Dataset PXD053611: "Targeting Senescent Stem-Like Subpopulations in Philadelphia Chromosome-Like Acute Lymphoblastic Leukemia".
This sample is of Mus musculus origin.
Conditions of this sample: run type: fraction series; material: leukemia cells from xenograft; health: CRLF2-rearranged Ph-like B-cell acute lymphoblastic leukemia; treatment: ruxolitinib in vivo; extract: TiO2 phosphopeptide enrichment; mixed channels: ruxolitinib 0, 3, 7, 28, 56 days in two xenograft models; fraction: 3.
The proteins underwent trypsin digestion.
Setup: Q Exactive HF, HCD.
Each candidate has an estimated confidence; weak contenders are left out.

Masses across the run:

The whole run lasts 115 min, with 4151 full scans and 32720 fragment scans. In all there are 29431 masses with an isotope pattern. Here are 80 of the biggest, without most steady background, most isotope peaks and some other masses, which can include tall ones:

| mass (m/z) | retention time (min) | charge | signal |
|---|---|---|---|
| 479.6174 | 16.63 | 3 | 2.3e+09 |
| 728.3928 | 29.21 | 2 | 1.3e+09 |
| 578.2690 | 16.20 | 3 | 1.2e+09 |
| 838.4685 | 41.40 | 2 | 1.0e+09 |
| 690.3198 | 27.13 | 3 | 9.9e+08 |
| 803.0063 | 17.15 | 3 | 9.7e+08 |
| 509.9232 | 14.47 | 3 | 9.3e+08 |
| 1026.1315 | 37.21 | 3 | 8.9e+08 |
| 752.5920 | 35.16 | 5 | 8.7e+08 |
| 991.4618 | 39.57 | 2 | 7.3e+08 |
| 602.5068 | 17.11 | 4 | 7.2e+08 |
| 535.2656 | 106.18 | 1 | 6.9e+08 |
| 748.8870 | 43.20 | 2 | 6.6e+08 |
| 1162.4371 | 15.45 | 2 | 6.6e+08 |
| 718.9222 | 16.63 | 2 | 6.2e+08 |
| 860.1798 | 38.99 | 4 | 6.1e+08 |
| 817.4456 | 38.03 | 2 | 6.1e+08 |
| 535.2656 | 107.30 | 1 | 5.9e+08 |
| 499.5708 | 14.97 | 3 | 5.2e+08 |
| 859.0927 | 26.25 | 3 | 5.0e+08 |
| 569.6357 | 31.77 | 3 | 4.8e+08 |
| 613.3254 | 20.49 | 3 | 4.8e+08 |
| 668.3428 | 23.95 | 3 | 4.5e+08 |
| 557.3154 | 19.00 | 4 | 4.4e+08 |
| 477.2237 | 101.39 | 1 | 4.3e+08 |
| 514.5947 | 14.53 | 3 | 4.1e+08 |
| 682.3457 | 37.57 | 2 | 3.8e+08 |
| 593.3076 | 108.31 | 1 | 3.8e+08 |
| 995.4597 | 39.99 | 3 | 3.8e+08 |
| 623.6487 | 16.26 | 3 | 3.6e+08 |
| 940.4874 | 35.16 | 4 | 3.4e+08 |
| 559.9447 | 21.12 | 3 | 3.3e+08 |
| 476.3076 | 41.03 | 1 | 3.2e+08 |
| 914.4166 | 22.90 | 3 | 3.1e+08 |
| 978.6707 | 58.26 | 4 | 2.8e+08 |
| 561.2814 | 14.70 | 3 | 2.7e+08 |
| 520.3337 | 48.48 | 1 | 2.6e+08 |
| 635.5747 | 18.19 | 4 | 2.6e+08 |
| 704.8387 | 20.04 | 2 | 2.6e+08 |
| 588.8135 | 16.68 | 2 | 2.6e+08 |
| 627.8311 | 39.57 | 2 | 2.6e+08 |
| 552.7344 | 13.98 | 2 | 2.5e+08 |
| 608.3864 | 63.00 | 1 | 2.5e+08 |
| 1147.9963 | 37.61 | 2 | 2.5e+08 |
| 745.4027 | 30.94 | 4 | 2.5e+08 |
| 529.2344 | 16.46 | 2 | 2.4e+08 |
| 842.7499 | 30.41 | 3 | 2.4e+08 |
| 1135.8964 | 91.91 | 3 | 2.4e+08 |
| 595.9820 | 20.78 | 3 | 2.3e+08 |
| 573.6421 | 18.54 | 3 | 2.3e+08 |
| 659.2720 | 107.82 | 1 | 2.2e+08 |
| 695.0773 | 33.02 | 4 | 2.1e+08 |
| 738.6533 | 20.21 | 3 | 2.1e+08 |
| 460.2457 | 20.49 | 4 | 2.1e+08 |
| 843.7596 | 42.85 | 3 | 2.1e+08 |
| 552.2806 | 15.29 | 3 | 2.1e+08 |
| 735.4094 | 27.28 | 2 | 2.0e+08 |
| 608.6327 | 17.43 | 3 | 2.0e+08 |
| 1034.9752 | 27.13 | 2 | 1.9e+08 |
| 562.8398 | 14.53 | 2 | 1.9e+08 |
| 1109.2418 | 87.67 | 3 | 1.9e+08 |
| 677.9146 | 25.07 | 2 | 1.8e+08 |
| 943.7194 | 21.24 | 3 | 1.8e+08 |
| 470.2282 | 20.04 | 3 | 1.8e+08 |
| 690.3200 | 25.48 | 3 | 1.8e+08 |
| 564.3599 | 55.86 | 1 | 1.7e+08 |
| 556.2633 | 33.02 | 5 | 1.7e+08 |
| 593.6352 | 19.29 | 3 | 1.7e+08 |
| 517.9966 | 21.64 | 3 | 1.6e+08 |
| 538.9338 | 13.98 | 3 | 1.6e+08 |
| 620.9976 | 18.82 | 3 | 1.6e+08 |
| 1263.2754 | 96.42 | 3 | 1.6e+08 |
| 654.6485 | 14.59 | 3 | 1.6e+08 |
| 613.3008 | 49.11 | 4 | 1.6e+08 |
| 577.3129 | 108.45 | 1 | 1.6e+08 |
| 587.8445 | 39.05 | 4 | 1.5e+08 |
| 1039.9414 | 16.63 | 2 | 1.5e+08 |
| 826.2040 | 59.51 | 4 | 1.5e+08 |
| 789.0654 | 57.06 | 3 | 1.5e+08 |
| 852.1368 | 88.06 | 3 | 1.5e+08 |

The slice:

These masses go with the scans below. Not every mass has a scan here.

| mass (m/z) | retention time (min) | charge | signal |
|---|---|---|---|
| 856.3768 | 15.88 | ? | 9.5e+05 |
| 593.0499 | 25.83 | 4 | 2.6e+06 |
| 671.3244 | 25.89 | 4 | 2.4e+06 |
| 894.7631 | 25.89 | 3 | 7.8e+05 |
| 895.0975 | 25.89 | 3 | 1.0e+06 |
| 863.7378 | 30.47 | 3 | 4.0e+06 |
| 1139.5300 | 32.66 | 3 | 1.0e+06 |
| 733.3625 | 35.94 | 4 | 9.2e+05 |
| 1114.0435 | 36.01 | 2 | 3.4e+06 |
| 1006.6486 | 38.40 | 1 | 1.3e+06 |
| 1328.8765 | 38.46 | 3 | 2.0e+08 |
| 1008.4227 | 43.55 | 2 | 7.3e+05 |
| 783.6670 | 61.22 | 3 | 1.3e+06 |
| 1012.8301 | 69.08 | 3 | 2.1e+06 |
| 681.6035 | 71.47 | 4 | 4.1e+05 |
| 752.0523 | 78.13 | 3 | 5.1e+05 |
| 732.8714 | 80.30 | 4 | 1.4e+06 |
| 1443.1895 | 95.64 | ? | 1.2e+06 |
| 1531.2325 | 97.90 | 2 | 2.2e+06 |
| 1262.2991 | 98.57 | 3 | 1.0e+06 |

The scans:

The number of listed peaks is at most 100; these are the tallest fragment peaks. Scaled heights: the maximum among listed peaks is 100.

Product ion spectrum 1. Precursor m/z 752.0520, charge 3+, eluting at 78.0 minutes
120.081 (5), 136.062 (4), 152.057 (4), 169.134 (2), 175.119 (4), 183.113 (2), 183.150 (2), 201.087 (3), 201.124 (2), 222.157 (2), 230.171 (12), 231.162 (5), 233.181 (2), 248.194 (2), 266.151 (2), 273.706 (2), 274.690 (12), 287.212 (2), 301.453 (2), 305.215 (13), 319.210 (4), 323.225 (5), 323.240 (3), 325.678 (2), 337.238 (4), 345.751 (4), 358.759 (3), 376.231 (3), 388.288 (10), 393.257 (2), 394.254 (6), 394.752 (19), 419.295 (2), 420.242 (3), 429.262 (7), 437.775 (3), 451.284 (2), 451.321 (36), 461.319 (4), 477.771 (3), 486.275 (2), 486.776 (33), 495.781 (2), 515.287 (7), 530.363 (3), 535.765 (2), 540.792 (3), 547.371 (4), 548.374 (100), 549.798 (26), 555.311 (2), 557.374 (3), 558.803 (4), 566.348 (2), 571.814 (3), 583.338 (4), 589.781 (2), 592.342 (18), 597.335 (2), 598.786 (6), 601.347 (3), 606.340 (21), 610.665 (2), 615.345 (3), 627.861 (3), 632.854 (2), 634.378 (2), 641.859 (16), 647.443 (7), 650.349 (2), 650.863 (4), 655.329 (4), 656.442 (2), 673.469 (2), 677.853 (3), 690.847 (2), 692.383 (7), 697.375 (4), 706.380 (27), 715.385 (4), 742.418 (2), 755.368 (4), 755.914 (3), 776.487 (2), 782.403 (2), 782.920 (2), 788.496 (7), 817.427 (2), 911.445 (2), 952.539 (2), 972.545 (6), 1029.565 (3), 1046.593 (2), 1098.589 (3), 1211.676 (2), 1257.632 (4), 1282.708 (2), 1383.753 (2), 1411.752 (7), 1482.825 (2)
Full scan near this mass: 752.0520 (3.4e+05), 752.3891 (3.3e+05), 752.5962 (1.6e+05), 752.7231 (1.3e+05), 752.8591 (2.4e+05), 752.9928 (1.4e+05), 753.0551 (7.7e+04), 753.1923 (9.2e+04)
Ranked matches: {"[TMTpro]-RLVDS[Phospho]DGS[Phospho]LAEVPK[TMTpro]": 0.99}
Fragment annotation:
548.374 y2
451.321 y1
486.776 b6-H3PO4(2+)
394.752 b4(2+)
305.215 cleaved tag
274.690 y2(2+)
515.287 b7-H3PO4(2+)
647.443 y3
429.262 b5-H3PO4(2+)
788.496 b4
598.786 b8-H3PO4(2+)
972.545 b6-H3PO4
231.162 b1(2+)
755.368 b11-H3PO4(2+)
655.329 b9-H3PO4(2+)
337.238 b3(2+)
461.319 b1
201.087 internal AE
1029.565 b7-H3PO4
601.347 y9-H3PO4(2+)
530.363 y2-H2O
557.374 b2-NH3
656.442 b3-NH3
776.487 y4
690.847 b10-H3PO4(2+)
535.765 b6(2+)
673.469 b3

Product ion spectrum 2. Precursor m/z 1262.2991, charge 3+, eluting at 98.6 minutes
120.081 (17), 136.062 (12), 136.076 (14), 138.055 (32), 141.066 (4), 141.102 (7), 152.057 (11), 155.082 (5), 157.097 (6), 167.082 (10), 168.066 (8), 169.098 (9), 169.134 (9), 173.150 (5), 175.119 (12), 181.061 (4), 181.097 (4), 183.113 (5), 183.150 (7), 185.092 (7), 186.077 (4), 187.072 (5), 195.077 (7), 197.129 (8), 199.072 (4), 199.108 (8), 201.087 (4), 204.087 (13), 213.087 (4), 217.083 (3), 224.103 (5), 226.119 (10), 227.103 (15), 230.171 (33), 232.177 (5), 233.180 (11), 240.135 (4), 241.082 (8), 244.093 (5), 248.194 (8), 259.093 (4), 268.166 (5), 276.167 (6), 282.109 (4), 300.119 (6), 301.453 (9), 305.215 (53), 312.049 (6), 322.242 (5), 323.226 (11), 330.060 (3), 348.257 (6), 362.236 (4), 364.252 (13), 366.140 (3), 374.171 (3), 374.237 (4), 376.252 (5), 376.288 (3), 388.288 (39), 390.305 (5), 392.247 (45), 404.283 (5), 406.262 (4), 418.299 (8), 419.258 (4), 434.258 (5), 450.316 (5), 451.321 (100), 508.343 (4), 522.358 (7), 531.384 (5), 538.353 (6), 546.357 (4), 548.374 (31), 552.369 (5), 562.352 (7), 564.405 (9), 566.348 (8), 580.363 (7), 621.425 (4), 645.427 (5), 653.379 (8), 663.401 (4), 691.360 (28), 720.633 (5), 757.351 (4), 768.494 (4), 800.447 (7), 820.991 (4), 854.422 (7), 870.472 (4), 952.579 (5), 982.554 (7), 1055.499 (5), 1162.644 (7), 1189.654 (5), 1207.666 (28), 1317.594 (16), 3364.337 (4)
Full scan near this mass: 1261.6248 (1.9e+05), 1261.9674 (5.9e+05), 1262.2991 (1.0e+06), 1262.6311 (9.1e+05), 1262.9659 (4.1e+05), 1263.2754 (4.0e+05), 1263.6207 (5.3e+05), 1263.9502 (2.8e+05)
Ranked matches: {"[TMTpro]-SPSDYSNFDPEFLNEK[TMTpro]PQLS[Phospho]FSDK[TMTpro] with an M+1 precursor": 0.90}
Fragment annotation:
451.321 y1
305.215 cleaved tag
392.247 b1
691.360 b4
1207.666 y8-H3PO4
120.081 immonium F
1317.594 b9
136.076 immonium Y
364.252 a1
566.348 y2
653.379 y3
800.447 y4
854.422 b5
982.554 y6-H3PO4
300.119 internal PSD
1055.499 b7
282.109 internal PSD-H2O
374.171 internal PEF

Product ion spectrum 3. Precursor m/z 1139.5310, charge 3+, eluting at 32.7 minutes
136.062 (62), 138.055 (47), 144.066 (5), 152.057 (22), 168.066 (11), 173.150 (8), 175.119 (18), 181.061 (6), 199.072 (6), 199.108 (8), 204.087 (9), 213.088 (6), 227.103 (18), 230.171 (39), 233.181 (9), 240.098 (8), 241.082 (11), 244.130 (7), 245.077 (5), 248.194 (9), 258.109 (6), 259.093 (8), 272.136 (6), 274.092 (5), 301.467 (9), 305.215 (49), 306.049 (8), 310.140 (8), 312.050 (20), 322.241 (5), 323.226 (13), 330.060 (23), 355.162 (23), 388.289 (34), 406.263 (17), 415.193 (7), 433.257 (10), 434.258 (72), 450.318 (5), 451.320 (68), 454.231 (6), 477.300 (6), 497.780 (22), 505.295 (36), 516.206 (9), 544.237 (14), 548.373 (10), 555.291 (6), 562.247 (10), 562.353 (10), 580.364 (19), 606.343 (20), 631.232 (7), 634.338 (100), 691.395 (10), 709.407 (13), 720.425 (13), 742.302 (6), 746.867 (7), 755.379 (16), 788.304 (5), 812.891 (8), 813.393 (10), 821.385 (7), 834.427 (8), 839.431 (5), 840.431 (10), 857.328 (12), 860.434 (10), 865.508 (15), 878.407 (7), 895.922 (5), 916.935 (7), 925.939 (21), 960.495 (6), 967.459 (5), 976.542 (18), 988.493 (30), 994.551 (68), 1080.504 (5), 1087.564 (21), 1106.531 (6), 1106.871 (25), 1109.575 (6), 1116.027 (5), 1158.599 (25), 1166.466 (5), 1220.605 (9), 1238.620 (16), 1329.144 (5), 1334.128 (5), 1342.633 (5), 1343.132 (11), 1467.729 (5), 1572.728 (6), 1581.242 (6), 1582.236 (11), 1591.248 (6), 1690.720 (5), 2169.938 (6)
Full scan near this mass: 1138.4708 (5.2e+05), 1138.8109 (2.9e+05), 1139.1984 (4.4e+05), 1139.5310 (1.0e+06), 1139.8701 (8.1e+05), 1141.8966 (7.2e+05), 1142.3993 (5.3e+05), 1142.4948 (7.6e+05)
Ranked matches: {"[TMTpro]-EAEPEQVAPET[Phospho]PEDRDEDEREEK[TMTpro] with an M+1 precursor": 0.99}
Fragment annotation:
634.338 b3
434.258 b1
451.320 y1
994.551 y5
305.215 cleaved tag
505.295 b2
988.493 b6
1158.599 b8
1106.871 precursor-H3PO4(3+) 13C
355.162 internal PEQ
497.780 y5(2+)
925.939 y12(2+)
1087.564 b7
606.343 a3
580.364 y2
976.542 y5-H2O
227.103 internal EP
406.263 a1
755.379 y9(2+)
1238.620 y7
865.508 y4
544.237 internal EREE
709.407 y3
241.082 internal EE-H2O
1343.132 y20-H3PO4(2+) 13C
860.434 b5
562.353 y2-H2O
691.395 y3-H2O
433.257 y4(2+)
813.393 y10(2+) 13C
516.206 internal EDRD
1220.605 y7-H2O
812.891 y10(2+)
259.093 internal EE
240.098 internal EQ-H2O
199.108 internal EP-CO
916.935 y12-H2O(2+)
415.193 internal ERE
746.867 y9-NH3(2+)
1109.575 y6
555.291 y6(2+)
742.302 internal PEDRDE
477.300 a2
258.109 internal EQ
272.136 internal DR
1106.531 precursor-H3PO4(3+)
454.231 internal PEQV
960.495 a6
967.459 y13-H3PO4(2+)
1342.633 y20-H3PO4(2+)
245.077 internal ED
1116.027 y16-H3PO4(2+)
1080.504 y15-H3PO4(2+)
1467.729 b11-H3PO4

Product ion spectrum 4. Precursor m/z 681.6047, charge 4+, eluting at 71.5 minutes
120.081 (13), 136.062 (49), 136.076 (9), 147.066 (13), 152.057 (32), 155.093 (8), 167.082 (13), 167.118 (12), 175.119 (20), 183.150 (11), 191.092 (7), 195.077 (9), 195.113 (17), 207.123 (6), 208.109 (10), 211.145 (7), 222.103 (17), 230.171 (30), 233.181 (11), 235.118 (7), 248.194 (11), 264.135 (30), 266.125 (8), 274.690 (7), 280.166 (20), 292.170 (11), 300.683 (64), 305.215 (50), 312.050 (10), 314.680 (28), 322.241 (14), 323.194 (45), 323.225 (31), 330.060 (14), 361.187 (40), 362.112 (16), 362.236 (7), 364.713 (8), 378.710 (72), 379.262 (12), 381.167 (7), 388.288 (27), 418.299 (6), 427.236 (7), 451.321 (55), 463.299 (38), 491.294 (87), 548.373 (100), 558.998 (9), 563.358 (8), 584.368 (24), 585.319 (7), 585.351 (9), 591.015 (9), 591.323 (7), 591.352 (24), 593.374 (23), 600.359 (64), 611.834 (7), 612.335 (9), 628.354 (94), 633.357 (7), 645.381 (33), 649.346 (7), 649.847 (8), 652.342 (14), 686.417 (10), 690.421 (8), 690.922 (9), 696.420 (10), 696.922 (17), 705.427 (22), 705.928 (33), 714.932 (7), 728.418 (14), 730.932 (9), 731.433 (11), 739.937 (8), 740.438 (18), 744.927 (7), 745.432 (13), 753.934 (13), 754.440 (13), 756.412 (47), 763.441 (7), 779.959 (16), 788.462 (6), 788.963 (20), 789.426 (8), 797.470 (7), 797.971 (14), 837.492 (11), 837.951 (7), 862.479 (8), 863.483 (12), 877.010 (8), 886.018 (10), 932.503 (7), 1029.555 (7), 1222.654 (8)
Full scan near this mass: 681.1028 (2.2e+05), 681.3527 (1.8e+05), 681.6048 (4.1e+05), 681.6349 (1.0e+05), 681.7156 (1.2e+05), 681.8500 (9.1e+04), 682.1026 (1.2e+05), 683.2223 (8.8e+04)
Ranked matches: {"[TMTpro]-WHQPPPS[Phospho]PLPLRESS[Phospho]PK[TMTpro] with an M+2 precursor": 0.70, "[TMTpro]-WHQPPPS[Phospho]PLPLRES[Phospho]SPK[TMTpro] with an M+2 precursor": 0.10}
Fragment annotation (top candidate):
548.373 y2
628.354 b2
491.294 b1
378.710 b3(2+)
600.359 a2
451.321 y1
305.215 cleaved tag
756.412 b3
463.299 a1
705.928 y10-H3PO4(2+) 13C
314.680 b2(2+)
705.427 y10-H3PO4(2+)
362.112 internal PPS[Phospho]
728.418 a3
649.847 y8(2+) 13C
649.346 y8(2+)
932.503 b5-H2O
274.690 y2(2+)
427.236 b4(2+)
1029.555 b6-H2O

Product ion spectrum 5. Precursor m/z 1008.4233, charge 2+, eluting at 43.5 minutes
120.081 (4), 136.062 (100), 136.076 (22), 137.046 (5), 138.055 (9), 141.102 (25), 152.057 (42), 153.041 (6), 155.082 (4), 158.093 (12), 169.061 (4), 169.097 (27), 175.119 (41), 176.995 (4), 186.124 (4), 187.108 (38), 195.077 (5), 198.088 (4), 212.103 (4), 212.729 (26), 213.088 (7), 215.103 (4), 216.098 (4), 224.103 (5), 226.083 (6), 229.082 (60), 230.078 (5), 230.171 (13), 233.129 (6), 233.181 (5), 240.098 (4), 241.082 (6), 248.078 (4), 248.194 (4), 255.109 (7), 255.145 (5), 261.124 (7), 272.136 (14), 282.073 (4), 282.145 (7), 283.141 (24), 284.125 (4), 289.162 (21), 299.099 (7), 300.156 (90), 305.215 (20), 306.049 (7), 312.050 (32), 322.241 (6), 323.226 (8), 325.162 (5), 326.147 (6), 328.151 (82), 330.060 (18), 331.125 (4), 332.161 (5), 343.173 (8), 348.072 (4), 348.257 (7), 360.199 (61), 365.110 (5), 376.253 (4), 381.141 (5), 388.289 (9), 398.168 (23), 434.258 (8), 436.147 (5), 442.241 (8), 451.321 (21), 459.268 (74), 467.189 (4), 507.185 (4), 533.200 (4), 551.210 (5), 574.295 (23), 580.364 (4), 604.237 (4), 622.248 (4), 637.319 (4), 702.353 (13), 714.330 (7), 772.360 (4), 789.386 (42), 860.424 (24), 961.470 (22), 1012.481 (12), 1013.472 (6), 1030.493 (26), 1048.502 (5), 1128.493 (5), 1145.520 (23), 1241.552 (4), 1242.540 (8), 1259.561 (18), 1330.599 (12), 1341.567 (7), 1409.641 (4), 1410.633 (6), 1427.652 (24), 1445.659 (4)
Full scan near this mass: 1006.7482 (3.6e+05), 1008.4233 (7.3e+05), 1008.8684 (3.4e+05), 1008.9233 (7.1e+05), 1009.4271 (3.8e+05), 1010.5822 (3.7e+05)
Ranked matches: {"[Acetyl]-ADVYPANDS[Phospho]TASQDVANR": 0.99}
Fragment annotation:
300.156 a3
328.151 b3
459.268 y4
360.199 y3
229.082 b2
789.386 y7
175.119 y1
187.108 internal DV-CO
169.097 internal PA
1030.493 y10-H3PO4
141.102 internal PA-CO
283.141 internal PAN
860.424 y8
1427.652 y14-H3PO4
574.295 y5
398.168 internal PAND
1145.520 y11-H3PO4
136.076 immonium Y
961.470 y9
289.162 y2
1259.561 y12-H3PO4
272.136 y2-NH3
702.353 y6
158.093 y1-NH3
1330.599 y13-H3PO4
343.173 y3-NH3
442.241 y4-NH3
714.330 y14-H3PO4(2+)
261.124 internal YP
233.129 internal YP-CO
332.161 internal YPA
230.078 internal ND
215.103 internal DV
216.098 internal SQ
622.248 y11(2+)
198.088 internal SQ-H2O
772.360 y7-NH3
331.125 internal SQD

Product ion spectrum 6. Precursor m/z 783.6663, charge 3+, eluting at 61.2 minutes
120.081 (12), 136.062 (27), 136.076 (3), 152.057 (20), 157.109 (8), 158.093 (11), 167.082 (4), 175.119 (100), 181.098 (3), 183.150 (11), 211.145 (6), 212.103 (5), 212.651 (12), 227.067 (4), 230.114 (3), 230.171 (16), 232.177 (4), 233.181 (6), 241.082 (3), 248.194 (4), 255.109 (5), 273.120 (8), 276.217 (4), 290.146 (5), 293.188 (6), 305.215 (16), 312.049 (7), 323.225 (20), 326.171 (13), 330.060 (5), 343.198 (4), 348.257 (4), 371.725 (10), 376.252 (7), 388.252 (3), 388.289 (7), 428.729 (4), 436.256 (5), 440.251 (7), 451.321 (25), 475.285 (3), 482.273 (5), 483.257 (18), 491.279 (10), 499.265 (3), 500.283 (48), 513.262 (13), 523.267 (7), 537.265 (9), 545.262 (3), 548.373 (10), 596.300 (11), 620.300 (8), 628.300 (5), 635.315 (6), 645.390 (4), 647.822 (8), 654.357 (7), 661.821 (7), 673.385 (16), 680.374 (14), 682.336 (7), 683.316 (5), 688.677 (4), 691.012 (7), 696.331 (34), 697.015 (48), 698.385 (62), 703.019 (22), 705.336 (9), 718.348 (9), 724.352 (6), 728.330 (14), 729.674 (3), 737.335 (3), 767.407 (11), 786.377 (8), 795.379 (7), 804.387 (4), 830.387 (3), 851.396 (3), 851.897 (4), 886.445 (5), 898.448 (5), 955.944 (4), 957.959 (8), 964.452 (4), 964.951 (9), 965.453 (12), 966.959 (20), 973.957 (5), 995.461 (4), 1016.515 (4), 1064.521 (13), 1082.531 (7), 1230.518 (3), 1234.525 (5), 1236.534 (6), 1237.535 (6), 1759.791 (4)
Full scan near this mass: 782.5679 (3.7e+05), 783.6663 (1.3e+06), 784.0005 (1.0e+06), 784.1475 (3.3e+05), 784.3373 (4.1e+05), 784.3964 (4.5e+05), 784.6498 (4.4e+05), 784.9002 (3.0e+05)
Ranked matches: {"[TMTpro]-MSC[Carbamidomethyl]FSRPS[Phospho]M[Oxidation]S[Phospho]PTPLDR": 0.75, "[TMTpro]-MSC[Carbamidomethyl]FS[Phospho]RPSM[Oxidation]S[Phospho]PTPLDR": 0.10, "[TMTpro]-MSC[Carbamidomethyl]FSRPS[Phospho]M[Oxidation]SPT[Phospho]PLDR": 0.10}
Fragment annotation (top candidate):
175.119 y1
698.385 y6
500.283 y4
483.257 y4-NH3
305.215 cleaved tag
680.374 y6-H2O
326.171 internal PLD
120.081 immonium F
767.407 y7-H3PO4
158.093 y1-NH3
537.265 b6(2+)
157.109 y1-H2O
620.300 b8-H3PO4(2+)
273.120 y2-NH3
290.146 y2
482.273 y4-H2O
683.316 b3
436.256 b1
830.387 b4

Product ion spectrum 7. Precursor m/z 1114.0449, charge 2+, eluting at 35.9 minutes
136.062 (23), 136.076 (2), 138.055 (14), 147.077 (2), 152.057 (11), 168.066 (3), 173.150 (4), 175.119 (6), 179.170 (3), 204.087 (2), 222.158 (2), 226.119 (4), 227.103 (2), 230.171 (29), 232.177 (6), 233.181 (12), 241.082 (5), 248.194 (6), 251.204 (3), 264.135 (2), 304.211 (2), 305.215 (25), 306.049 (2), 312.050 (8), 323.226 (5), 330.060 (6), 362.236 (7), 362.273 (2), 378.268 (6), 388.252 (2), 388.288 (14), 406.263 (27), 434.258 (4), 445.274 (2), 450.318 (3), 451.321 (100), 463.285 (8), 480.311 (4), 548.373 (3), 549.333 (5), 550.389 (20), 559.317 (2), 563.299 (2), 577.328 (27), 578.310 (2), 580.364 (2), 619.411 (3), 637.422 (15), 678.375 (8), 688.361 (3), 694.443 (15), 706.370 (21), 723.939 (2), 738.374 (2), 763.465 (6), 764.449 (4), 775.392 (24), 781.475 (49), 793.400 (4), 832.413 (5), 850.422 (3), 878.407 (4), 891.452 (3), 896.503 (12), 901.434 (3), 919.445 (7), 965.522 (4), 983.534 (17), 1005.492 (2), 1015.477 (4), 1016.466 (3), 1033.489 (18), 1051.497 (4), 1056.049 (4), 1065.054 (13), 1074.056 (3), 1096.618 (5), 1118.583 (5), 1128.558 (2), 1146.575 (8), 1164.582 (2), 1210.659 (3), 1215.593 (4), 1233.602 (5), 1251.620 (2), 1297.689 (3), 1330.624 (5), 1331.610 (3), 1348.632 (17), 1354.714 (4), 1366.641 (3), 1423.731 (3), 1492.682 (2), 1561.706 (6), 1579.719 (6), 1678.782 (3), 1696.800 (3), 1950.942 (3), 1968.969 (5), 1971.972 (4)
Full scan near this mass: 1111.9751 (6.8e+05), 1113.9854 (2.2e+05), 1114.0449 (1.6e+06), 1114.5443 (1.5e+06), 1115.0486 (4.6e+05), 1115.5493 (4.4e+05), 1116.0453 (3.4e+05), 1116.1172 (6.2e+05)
Ranked matches: {"[TMTpro]-TGNES[Phospho]GSNLSDSGSVK[TMTpro]": 0.50, "[TMTpro]-TGNESGS[Phospho]NLSDSGSVK[TMTpro]": 0.50}
Fragment annotation (top candidate):
451.321 y1
781.475 y5
406.263 b1
577.328 b3
305.215 cleaved tag
775.392 b5-H3PO4
706.370 b4
550.389 y2
1033.489 b8-H3PO4
1348.632 b11-H3PO4
983.534 y7
637.422 y3
694.443 y4
1065.054 precursor-H3PO4(2+)
896.503 y6
463.285 b2
1146.575 b9-H3PO4
678.375 a4
919.445 b7-H3PO4
763.465 y5-H2O
378.268 a1
1579.719 b14-H3PO4
1096.618 y8
832.413 b6-H3PO4
1233.602 b10-H3PO4
549.333 a3
1354.714 y11
965.522 y7-H2O
764.449 y5-NH3
1423.731 y12-H3PO4
619.411 y3-H2O
1678.782 b15-H3PO4
1210.659 y9
688.361 b4-H2O
1297.689 y10
1492.682 b13-H3PO4
445.274 b2-H2O
559.317 b3-H2O

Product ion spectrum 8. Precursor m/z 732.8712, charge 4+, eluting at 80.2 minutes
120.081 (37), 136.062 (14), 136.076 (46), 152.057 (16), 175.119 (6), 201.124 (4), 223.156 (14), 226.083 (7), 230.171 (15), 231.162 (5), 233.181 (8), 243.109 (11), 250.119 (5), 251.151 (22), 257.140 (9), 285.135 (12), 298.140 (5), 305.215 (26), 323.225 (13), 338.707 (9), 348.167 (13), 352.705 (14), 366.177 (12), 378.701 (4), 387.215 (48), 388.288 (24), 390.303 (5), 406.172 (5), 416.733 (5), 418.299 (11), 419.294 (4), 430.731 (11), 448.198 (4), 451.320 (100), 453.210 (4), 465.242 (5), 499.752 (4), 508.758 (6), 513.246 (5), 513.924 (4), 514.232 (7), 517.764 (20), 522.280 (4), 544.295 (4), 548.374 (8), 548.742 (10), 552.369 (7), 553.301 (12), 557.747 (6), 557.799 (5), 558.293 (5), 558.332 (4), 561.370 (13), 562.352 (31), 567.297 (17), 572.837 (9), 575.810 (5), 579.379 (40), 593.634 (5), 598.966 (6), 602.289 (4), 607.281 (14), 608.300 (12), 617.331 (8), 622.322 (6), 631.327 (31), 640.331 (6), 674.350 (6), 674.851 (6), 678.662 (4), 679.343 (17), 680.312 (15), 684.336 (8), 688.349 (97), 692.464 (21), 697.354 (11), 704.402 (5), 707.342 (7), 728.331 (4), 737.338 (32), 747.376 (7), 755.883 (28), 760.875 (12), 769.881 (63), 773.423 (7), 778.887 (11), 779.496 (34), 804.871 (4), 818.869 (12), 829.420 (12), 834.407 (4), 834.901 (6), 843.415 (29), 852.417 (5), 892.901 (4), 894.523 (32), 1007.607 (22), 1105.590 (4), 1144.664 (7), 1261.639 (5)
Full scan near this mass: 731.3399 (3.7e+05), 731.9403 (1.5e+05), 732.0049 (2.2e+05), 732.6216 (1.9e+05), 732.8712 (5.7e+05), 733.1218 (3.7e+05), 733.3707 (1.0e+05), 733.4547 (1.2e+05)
Ranked matches: {"[TMTpro]-RNES[Phospho]SSSVQNYFHLDSLQK[TMTpro] with an M+1 precursor": 0.95}
Fragment annotation:
451.320 y1
688.349 b10-H3PO4(2+)
769.881 b11-H3PO4(2+)
387.215 b4-H3PO4(2+)
136.076 immonium Y
579.379 y2
120.081 immonium F
779.496 y4
737.338 b10(2+)
894.523 y5
631.327 b9-H3PO4(2+)
562.352 y2-NH3
843.415 b12-H3PO4(2+)
305.215 cleaved tag
251.151 internal HL
1007.607 y6
692.464 y3
517.764 b7-H3PO4(2+)
567.297 b8-H3PO4(2+)
680.312 b9(2+)
352.705 b3(2+)
607.281 b8-H2O(2+)
223.156 internal HL-CO
561.370 y2-H2O
285.135 internal FH
366.177 internal HLD
818.869 b11(2+)
430.731 b5-H3PO4(2+)
243.109 internal QN
257.140 internal FH-CO
572.837 y7(2+)
773.423 b4-H3PO4
514.232 b6-H2O(2+)
1144.664 y7
557.747 b7-H2O(2+)
231.162 b1(2+)
1261.639 b9-H3PO4
704.402 b3
513.246 internal FHLD
406.172 internal QNY
201.124 internal SL
453.210 internal HLDS
558.332 b2-NH3
728.331 b10-H2O(2+)
448.198 internal YFH

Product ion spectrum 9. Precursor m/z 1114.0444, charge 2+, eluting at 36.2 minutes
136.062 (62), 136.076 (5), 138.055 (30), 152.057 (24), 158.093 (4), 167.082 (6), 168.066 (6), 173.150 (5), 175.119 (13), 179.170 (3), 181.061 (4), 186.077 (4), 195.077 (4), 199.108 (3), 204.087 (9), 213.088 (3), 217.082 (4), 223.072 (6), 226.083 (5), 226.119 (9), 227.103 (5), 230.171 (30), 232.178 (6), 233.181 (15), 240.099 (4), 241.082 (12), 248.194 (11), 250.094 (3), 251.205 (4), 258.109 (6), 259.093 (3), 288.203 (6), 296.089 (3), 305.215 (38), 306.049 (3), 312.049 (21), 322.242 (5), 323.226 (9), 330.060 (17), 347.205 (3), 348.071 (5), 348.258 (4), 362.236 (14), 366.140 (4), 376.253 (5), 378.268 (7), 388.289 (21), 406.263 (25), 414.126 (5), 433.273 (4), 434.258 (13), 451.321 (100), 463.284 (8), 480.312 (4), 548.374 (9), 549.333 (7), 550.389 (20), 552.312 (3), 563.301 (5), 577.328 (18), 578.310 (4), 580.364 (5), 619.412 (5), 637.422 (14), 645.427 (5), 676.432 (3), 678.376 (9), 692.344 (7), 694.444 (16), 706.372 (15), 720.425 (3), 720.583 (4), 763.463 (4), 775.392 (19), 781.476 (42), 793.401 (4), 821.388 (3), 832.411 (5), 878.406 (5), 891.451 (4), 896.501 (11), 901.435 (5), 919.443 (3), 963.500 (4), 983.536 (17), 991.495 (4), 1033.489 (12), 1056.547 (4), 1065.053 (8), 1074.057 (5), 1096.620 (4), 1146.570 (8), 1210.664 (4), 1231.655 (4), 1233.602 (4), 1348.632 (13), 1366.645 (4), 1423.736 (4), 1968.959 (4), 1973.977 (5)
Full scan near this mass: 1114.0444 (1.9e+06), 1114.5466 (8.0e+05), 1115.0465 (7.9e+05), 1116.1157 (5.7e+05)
Ranked matches: {"[TMTpro]-TGNESGS[Phospho]NLSDSGSVK[TMTpro]": 0.90, "[TMTpro]-TGNES[Phospho]GSNLSDSGSVK[TMTpro]": 0.05}
Fragment annotation (top candidate):
451.321 y1
781.476 y5
305.215 cleaved tag
406.263 b1
550.389 y2
775.392 b5-H2O
577.328 b3
983.536 y7
694.444 y4
706.372 b4
637.422 y3
1348.632 b11-H3PO4
1033.489 b8-H3PO4
896.501 y6
678.376 a4
1146.570 b9-H3PO4
1065.053 precursor-H3PO4(2+)
463.284 b2
549.333 a3
378.268 a1
832.411 b6-H2O
619.412 y3-H2O
793.401 b5
1210.664 y9
1096.620 y8
1233.602 b10-H3PO4
763.463 y5-H2O
1423.736 y12-H3PO4
676.432 y4-H2O
919.443 b7-H3PO4

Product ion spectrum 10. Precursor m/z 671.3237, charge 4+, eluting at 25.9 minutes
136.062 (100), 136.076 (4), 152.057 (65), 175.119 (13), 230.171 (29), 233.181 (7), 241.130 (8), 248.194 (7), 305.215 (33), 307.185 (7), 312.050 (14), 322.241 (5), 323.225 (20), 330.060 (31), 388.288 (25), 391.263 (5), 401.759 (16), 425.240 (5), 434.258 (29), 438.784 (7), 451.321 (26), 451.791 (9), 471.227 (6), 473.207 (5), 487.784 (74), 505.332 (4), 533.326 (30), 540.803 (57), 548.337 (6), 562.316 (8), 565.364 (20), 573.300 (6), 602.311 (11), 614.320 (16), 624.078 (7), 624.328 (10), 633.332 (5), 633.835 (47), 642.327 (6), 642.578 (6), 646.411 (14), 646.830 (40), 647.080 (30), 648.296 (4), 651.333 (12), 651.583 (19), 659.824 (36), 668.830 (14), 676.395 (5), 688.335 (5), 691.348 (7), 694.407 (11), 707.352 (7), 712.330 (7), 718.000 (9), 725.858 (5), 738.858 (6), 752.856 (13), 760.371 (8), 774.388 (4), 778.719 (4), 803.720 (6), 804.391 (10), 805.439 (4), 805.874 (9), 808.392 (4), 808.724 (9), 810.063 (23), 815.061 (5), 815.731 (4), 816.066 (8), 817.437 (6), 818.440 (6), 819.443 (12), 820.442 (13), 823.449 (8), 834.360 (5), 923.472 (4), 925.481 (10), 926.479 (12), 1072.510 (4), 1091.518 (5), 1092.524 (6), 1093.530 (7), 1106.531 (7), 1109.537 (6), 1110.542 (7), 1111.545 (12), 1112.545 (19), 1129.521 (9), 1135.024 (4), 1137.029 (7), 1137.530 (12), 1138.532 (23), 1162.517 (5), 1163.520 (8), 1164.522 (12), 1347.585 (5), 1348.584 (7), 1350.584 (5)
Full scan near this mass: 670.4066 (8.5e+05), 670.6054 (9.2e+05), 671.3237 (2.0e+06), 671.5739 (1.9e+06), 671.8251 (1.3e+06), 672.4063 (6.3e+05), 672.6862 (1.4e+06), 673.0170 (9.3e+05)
Ranked matches: {"[TMTpro]-EVIRGDC[Carbamidomethyl]S[Phospho]DGETREENK[TMTpro]": 0.99}
Fragment annotation:
487.784 b6(2+)
540.803 y6(2+)
633.835 y8(2+)
646.830 precursor-H3PO4(4+)
659.824 b9-H3PO4(2+)
305.215 cleaved tag
533.326 b2
647.080 precursor-H3PO4(4+) 13C
434.258 b1
451.321 y1
565.364 y2
401.759 b4(2+)
646.411 b3
752.856 b11-H3PO4(2+)
694.407 y3
602.311 b8-H3PO4(2+)
805.874 y11-H3PO4(2+)
823.449 y4
691.348 y9(2+)
548.337 y2-NH3
688.335 b10-H3PO4(2+)
725.858 y10-H3PO4(2+)
676.395 y3-H2O
805.439 y4-H2O
505.332 a2

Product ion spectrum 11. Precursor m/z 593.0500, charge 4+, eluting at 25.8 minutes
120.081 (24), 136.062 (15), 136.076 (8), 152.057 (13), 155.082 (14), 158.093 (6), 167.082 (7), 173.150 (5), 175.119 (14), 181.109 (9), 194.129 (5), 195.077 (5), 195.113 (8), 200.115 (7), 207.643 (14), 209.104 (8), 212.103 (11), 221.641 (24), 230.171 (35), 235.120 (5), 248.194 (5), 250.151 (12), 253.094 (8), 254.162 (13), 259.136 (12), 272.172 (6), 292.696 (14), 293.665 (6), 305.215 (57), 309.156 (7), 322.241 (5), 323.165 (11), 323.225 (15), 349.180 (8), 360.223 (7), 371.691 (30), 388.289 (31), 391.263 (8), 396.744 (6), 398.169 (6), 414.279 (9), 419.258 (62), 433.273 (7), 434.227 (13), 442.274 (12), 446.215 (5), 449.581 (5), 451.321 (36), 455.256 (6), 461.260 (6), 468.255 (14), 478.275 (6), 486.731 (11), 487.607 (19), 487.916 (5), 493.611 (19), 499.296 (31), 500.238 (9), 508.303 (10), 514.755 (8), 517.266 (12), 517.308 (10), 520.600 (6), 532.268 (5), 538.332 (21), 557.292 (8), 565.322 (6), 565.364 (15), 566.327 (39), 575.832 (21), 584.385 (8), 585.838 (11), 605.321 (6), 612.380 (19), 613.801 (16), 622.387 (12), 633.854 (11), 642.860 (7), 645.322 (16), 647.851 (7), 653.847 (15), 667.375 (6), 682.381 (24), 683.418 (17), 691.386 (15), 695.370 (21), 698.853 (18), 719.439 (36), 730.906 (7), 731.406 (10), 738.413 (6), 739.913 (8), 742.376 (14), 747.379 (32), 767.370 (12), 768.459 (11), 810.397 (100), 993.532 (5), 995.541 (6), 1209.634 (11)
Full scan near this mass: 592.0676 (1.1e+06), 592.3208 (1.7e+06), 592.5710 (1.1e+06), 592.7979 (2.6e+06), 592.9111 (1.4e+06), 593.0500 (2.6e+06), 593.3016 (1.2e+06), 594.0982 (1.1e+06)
Ranked matches: {"[TMTpro]-NFEDPPNHARS[Phospho]PGNK[TMTpro] with an M+1 precursor": 0.99}
Fragment annotation:
810.397 b4
419.258 b1
305.215 cleaved tag
566.327 b2
451.321 y1
719.439 y4
120.081 immonium F
682.381 y10-H3PO4(2+)
695.370 b3
538.332 a2
565.364 y2
622.387 y3
633.854 y9-H3PO4(2+)
508.303 y7-H3PO4(2+)
731.406 y11-H3PO4(2+) 13C
557.292 y7(2+)
391.263 a1
730.906 y11-H3PO4(2+)
309.156 internal PPN
360.223 y4(2+)
667.375 a3
487.916 y10(3+)
446.215 internal PPNH

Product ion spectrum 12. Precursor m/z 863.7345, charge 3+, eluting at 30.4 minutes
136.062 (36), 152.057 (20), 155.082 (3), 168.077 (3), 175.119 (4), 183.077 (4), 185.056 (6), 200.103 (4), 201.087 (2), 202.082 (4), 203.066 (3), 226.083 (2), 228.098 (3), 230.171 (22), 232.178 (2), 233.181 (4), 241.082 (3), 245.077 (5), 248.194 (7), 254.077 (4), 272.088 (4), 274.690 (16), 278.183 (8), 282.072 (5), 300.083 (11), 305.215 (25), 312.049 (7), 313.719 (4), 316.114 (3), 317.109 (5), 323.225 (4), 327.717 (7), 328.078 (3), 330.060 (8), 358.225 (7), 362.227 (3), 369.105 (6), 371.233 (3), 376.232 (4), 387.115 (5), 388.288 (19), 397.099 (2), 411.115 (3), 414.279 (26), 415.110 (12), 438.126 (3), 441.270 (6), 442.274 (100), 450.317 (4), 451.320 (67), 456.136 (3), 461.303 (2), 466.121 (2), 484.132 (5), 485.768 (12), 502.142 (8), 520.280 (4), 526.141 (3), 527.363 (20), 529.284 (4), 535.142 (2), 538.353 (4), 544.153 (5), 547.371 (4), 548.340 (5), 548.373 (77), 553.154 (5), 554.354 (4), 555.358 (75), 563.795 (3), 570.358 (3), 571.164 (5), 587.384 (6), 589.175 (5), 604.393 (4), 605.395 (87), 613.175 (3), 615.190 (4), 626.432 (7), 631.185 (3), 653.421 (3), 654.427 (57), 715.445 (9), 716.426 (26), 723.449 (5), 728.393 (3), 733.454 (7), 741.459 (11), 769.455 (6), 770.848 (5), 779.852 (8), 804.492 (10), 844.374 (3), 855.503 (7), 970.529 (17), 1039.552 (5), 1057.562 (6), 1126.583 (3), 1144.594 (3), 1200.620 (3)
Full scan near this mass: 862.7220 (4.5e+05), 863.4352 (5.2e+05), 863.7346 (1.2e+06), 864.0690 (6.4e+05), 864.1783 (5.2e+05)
Ranked matches: {"[TMTpro]-HIVSNDSSDS[Phospho]DDEAQGPK[TMTpro]": 0.60, "[TMTpro]-HIVSNDSS[Phospho]DSDDEAQGPK[TMTpro]": 0.25}
Fragment annotation (top candidate):
442.274 b1
605.395 y3
548.373 y2
555.358 b2
451.320 y1
654.427 b3
414.279 a1
716.426 y4-NH3
305.215 cleaved tag
527.363 a2
970.529 b6
274.690 y2(2+)
485.768 b6(2+)
741.459 b4
804.492 y5
715.445 y4-H2O
278.183 b2(2+)
779.852 b12-H3PO4(2+)
626.432 a3
733.454 y4
855.503 b5
327.717 b3(2+)
1057.562 b7
185.056 internal DS-H2O
587.384 y3-H2O
723.449 b4-H2O
1039.552 b7-H2O
317.109 internal SND
245.077 internal DE
520.280 b7-H2O(2+)
202.082 internal SN
529.284 b7(2+)
200.103 internal AQ
183.077 internal EA-H2O
1126.583 b8-H2O
371.233 b4(2+)
844.374 b13-H3PO4(2+)
1144.594 b8
155.082 internal GP
316.114 internal DEA
203.066 internal DS
362.227 b4-H2O(2+)
563.795 b8-H2O(2+)
201.087 internal EA

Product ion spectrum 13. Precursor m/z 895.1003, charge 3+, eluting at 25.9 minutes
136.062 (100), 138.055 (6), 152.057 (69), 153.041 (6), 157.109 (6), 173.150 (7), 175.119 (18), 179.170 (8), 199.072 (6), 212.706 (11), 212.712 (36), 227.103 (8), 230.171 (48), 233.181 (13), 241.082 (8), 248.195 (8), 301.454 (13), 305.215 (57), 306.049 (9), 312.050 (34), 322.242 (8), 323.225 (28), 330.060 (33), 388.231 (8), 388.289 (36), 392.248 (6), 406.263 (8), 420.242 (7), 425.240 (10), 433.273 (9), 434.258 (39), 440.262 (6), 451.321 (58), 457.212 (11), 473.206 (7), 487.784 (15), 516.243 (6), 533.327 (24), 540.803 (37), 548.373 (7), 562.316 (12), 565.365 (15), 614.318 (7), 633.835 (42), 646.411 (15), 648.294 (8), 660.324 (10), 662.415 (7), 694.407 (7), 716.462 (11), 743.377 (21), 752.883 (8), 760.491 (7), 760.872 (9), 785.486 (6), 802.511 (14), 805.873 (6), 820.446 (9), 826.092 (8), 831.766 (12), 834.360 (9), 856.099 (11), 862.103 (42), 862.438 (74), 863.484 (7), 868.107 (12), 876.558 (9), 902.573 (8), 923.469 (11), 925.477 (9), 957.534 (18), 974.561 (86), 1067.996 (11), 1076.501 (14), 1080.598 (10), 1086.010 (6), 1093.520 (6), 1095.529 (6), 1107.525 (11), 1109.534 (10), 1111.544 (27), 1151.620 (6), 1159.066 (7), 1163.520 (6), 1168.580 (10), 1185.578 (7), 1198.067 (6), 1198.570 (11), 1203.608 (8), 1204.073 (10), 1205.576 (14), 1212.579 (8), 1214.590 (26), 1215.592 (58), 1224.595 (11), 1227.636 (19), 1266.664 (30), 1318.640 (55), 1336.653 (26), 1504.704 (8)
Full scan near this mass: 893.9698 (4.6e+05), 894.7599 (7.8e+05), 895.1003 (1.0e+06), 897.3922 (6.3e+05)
Ranked matches: {"[TMTpro]-EVIRGDC[Carbamidomethyl]S[Phospho]DGETREENK[TMTpro] with an M+1 precursor": 0.99}
Fragment annotation:
974.561 b6
862.438 precursor-H3PO4(3+) 13C
451.321 y1
305.215 cleaved tag
1318.640 b9-H3PO4
862.103 precursor-H3PO4(3+)
633.835 y8(2+)
434.258 b1
540.803 y6(2+)
1266.664 y8
533.327 b2
957.534 b6-NH3
487.784 b6(2+)
565.365 y2
646.411 b3
802.511 b4
1080.598 y6
406.263 a1
1504.704 b11-H3PO4
1203.608 b8-H3PO4
694.407 y3
805.873 y11-H3PO4(2+)
785.486 b4-NH3
516.243 internal ETRE

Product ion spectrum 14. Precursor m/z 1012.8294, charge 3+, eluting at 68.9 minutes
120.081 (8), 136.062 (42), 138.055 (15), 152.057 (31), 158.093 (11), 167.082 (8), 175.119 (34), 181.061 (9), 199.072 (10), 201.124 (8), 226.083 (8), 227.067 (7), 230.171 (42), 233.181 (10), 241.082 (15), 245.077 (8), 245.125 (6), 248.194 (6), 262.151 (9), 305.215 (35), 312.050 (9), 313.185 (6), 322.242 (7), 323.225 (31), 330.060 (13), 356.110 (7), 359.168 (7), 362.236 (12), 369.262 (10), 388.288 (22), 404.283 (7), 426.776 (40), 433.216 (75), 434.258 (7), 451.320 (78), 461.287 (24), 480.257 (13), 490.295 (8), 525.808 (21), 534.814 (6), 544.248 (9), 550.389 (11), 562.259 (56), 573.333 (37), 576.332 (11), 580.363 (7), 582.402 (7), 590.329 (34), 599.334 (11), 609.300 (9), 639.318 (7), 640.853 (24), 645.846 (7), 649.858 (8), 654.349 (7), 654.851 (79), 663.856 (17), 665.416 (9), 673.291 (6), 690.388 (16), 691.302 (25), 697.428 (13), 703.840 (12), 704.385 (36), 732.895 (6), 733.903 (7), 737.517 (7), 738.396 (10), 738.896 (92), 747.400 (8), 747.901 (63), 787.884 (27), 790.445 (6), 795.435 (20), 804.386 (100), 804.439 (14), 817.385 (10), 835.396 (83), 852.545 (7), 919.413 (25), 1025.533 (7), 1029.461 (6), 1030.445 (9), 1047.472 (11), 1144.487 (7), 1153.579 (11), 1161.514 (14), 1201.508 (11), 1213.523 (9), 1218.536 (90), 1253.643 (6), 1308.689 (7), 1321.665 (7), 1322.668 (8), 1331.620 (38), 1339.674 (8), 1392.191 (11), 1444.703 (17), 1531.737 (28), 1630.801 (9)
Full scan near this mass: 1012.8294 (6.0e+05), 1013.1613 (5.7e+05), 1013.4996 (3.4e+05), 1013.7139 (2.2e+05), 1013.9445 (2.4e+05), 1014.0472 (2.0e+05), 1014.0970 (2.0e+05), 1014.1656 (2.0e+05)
Ranked matches: {"[TMTpro]-K[TMTpro]DS[Phospho]EEEVSLLGNQDIEEGNSR": 0.99}
Fragment annotation:
804.386 y7
1218.536 y11
654.851 b6-H3PO4(2+)
433.216 y4
747.901 b8-H3PO4(2+)
562.259 y5
426.776 b2(2+)
1331.620 y12
704.385 b7-H3PO4(2+)
305.215 cleaved tag
175.119 y1
590.329 b5-H3PO4(2+)
1531.737 y14
787.884 b8-H2O(2+)
919.413 y8
691.302 y6
461.287 b3-H3PO4(2+)
525.808 b4-H3PO4(2+)
1444.703 y13
1161.514 y10
804.439 b9-H3PO4(2+)
703.840 b6(2+)
1201.508 y11-NH3
1047.472 y9
158.093 y1-NH3
369.262 b1(2+)
262.151 y2
1630.801 y15
544.248 y5-H2O
1030.445 y9-NH3
201.124 internal SL
1144.487 y10-NH3
359.168 y3-NH3
737.517 b1
639.318 b5(2+)
1308.689 b6-H3PO4
852.545 b2
245.125 y2-NH3
673.291 y6-H2O
1253.643 b17-H3PO4(2+)
1029.461 y9-H2O

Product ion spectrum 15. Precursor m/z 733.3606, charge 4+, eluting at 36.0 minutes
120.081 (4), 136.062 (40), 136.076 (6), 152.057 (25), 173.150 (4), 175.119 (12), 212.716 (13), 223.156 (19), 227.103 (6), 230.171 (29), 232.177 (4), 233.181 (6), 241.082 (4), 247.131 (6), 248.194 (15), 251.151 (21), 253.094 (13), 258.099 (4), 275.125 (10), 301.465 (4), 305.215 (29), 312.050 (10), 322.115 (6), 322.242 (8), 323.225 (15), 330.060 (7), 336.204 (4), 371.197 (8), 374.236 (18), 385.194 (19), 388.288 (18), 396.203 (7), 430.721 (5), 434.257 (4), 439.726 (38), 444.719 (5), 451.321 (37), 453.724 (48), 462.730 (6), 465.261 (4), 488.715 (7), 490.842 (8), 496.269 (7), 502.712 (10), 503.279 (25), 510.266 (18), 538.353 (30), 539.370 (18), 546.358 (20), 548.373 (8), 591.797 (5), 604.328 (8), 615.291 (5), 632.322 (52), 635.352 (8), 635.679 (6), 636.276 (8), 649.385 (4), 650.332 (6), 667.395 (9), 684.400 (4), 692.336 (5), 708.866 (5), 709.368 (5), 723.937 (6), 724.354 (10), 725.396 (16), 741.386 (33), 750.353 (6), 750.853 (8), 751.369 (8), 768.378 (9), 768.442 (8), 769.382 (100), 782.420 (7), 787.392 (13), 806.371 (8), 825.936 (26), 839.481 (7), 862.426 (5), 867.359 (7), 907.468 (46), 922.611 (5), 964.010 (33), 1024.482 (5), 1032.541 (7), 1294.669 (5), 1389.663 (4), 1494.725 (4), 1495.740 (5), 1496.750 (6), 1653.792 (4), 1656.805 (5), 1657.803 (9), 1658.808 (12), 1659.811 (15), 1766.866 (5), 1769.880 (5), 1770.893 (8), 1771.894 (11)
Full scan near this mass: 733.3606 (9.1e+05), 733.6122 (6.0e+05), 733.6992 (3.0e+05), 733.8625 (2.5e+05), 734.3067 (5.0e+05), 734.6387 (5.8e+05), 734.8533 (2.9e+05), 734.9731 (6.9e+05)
Ranked matches: {"[TMTpro]-S[Phospho]EEHHLYSNPVREEATESK[TMTpro]": 0.99}
Fragment annotation:
769.382 b4-H3PO4
632.322 b3-H3PO4
453.724 b5-H3PO4(2+)
907.468 y13(2+)
451.321 y1
964.010 y14(2+)
538.353 y2
305.215 cleaved tag
825.936 y12(2+)
503.279 b2-H3PO4
251.151 internal HL
385.194 b4-H3PO4(2+)
223.156 internal HL-CO
510.266 b6-H3PO4(2+)
725.396 y10(2+)
502.712 b5(2+)
275.125 internal HH
667.395 y3
768.442 y4
1032.541 y15(2+)
839.481 y5
782.420 y11(2+)
867.359 b4
136.076 immonium Y
247.131 internal HH-CO
692.336 b9-H3PO4(2+)
708.866 precursor-H3PO4(4+)
591.797 b7-H3PO4(2+)
649.385 y3-H2O

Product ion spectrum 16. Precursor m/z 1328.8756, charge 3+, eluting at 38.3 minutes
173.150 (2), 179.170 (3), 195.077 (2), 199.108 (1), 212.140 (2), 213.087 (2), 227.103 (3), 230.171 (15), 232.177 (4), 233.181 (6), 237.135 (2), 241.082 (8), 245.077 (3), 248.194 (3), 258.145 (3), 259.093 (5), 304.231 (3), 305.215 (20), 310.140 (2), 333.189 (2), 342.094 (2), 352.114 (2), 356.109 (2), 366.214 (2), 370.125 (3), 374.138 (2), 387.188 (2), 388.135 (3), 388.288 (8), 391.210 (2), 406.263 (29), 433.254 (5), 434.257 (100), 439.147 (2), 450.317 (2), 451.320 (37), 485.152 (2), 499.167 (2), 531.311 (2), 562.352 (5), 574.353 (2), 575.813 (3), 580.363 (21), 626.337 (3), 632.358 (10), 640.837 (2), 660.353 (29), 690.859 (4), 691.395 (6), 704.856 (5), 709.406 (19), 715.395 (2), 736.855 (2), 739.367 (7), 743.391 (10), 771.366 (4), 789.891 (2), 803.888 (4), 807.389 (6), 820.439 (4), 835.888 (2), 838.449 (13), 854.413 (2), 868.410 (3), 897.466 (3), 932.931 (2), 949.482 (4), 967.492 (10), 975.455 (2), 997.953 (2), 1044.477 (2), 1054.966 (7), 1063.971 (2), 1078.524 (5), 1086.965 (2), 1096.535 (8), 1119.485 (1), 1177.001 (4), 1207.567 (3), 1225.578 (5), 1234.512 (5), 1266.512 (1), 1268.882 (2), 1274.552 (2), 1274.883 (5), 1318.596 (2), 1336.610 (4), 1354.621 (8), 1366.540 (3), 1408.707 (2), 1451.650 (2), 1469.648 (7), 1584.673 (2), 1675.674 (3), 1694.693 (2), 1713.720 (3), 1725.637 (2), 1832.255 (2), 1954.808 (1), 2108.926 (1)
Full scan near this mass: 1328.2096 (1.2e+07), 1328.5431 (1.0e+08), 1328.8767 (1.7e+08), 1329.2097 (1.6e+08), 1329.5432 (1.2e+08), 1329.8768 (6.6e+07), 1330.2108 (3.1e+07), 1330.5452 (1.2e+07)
Ranked matches: no reliable match

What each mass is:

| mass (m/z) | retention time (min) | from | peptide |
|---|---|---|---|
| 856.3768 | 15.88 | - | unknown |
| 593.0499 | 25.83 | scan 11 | [TMTpro]-NFEDPPNHARS[Phospho]PGNK[TMTpro] with an M+1 precursor |
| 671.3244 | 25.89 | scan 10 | [TMTpro]-EVIRGDC[Carbamidomethyl]S[Phospho]DGETREENK[TMTpro] |
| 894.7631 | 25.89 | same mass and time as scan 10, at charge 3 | [TMTpro]-EVIRGDC[Carbamidomethyl]S[Phospho]DGETREENK[TMTpro] |
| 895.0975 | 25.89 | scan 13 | [TMTpro]-EVIRGDC[Carbamidomethyl]S[Phospho]DGETREENK[TMTpro] with an M+1 precursor |
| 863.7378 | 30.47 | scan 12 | [TMTpro]-HIVSNDSSDS[Phospho]DDEAQGPK[TMTpro] (site uncertain) |
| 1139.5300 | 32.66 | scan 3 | [TMTpro]-EAEPEQVAPET[Phospho]PEDRDEDEREEK[TMTpro] with an M+1 precursor |
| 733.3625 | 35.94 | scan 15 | [TMTpro]-S[Phospho]EEHHLYSNPVREEATESK[TMTpro] |
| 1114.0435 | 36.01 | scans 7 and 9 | [TMTpro]-TGNESGS[Phospho]NLSDSGSVK[TMTpro] (site uncertain) |
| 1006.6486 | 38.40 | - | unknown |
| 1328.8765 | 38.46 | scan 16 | unknown |
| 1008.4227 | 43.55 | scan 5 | [Acetyl]-ADVYPANDS[Phospho]TASQDVANR |
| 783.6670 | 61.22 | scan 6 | [TMTpro]-MSC[Carbamidomethyl]FSRPS[Phospho]M[Oxidation]S[Phospho]PTPLDR (site uncertain) |
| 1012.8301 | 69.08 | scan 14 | [TMTpro]-K[TMTpro]DS[Phospho]EEEVSLLGNQDIEEGNSR |
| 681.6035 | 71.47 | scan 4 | [TMTpro]-WHQPPPS[Phospho]PLPLRESS[Phospho]PK[TMTpro] with an M+2 precursor (site uncertain) |
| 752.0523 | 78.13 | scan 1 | [TMTpro]-RLVDS[Phospho]DGS[Phospho]LAEVPK[TMTpro] |
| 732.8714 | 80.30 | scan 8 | [TMTpro]-RNES[Phospho]SSSVQNYFHLDSLQK[TMTpro] with an M+1 precursor |
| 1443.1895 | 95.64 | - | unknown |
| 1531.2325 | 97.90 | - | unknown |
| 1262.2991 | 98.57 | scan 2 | [TMTpro]-SPSDYSNFDPEFLNEK[TMTpro]PQLS[Phospho]FSDK[TMTpro] with an M+1 precursor |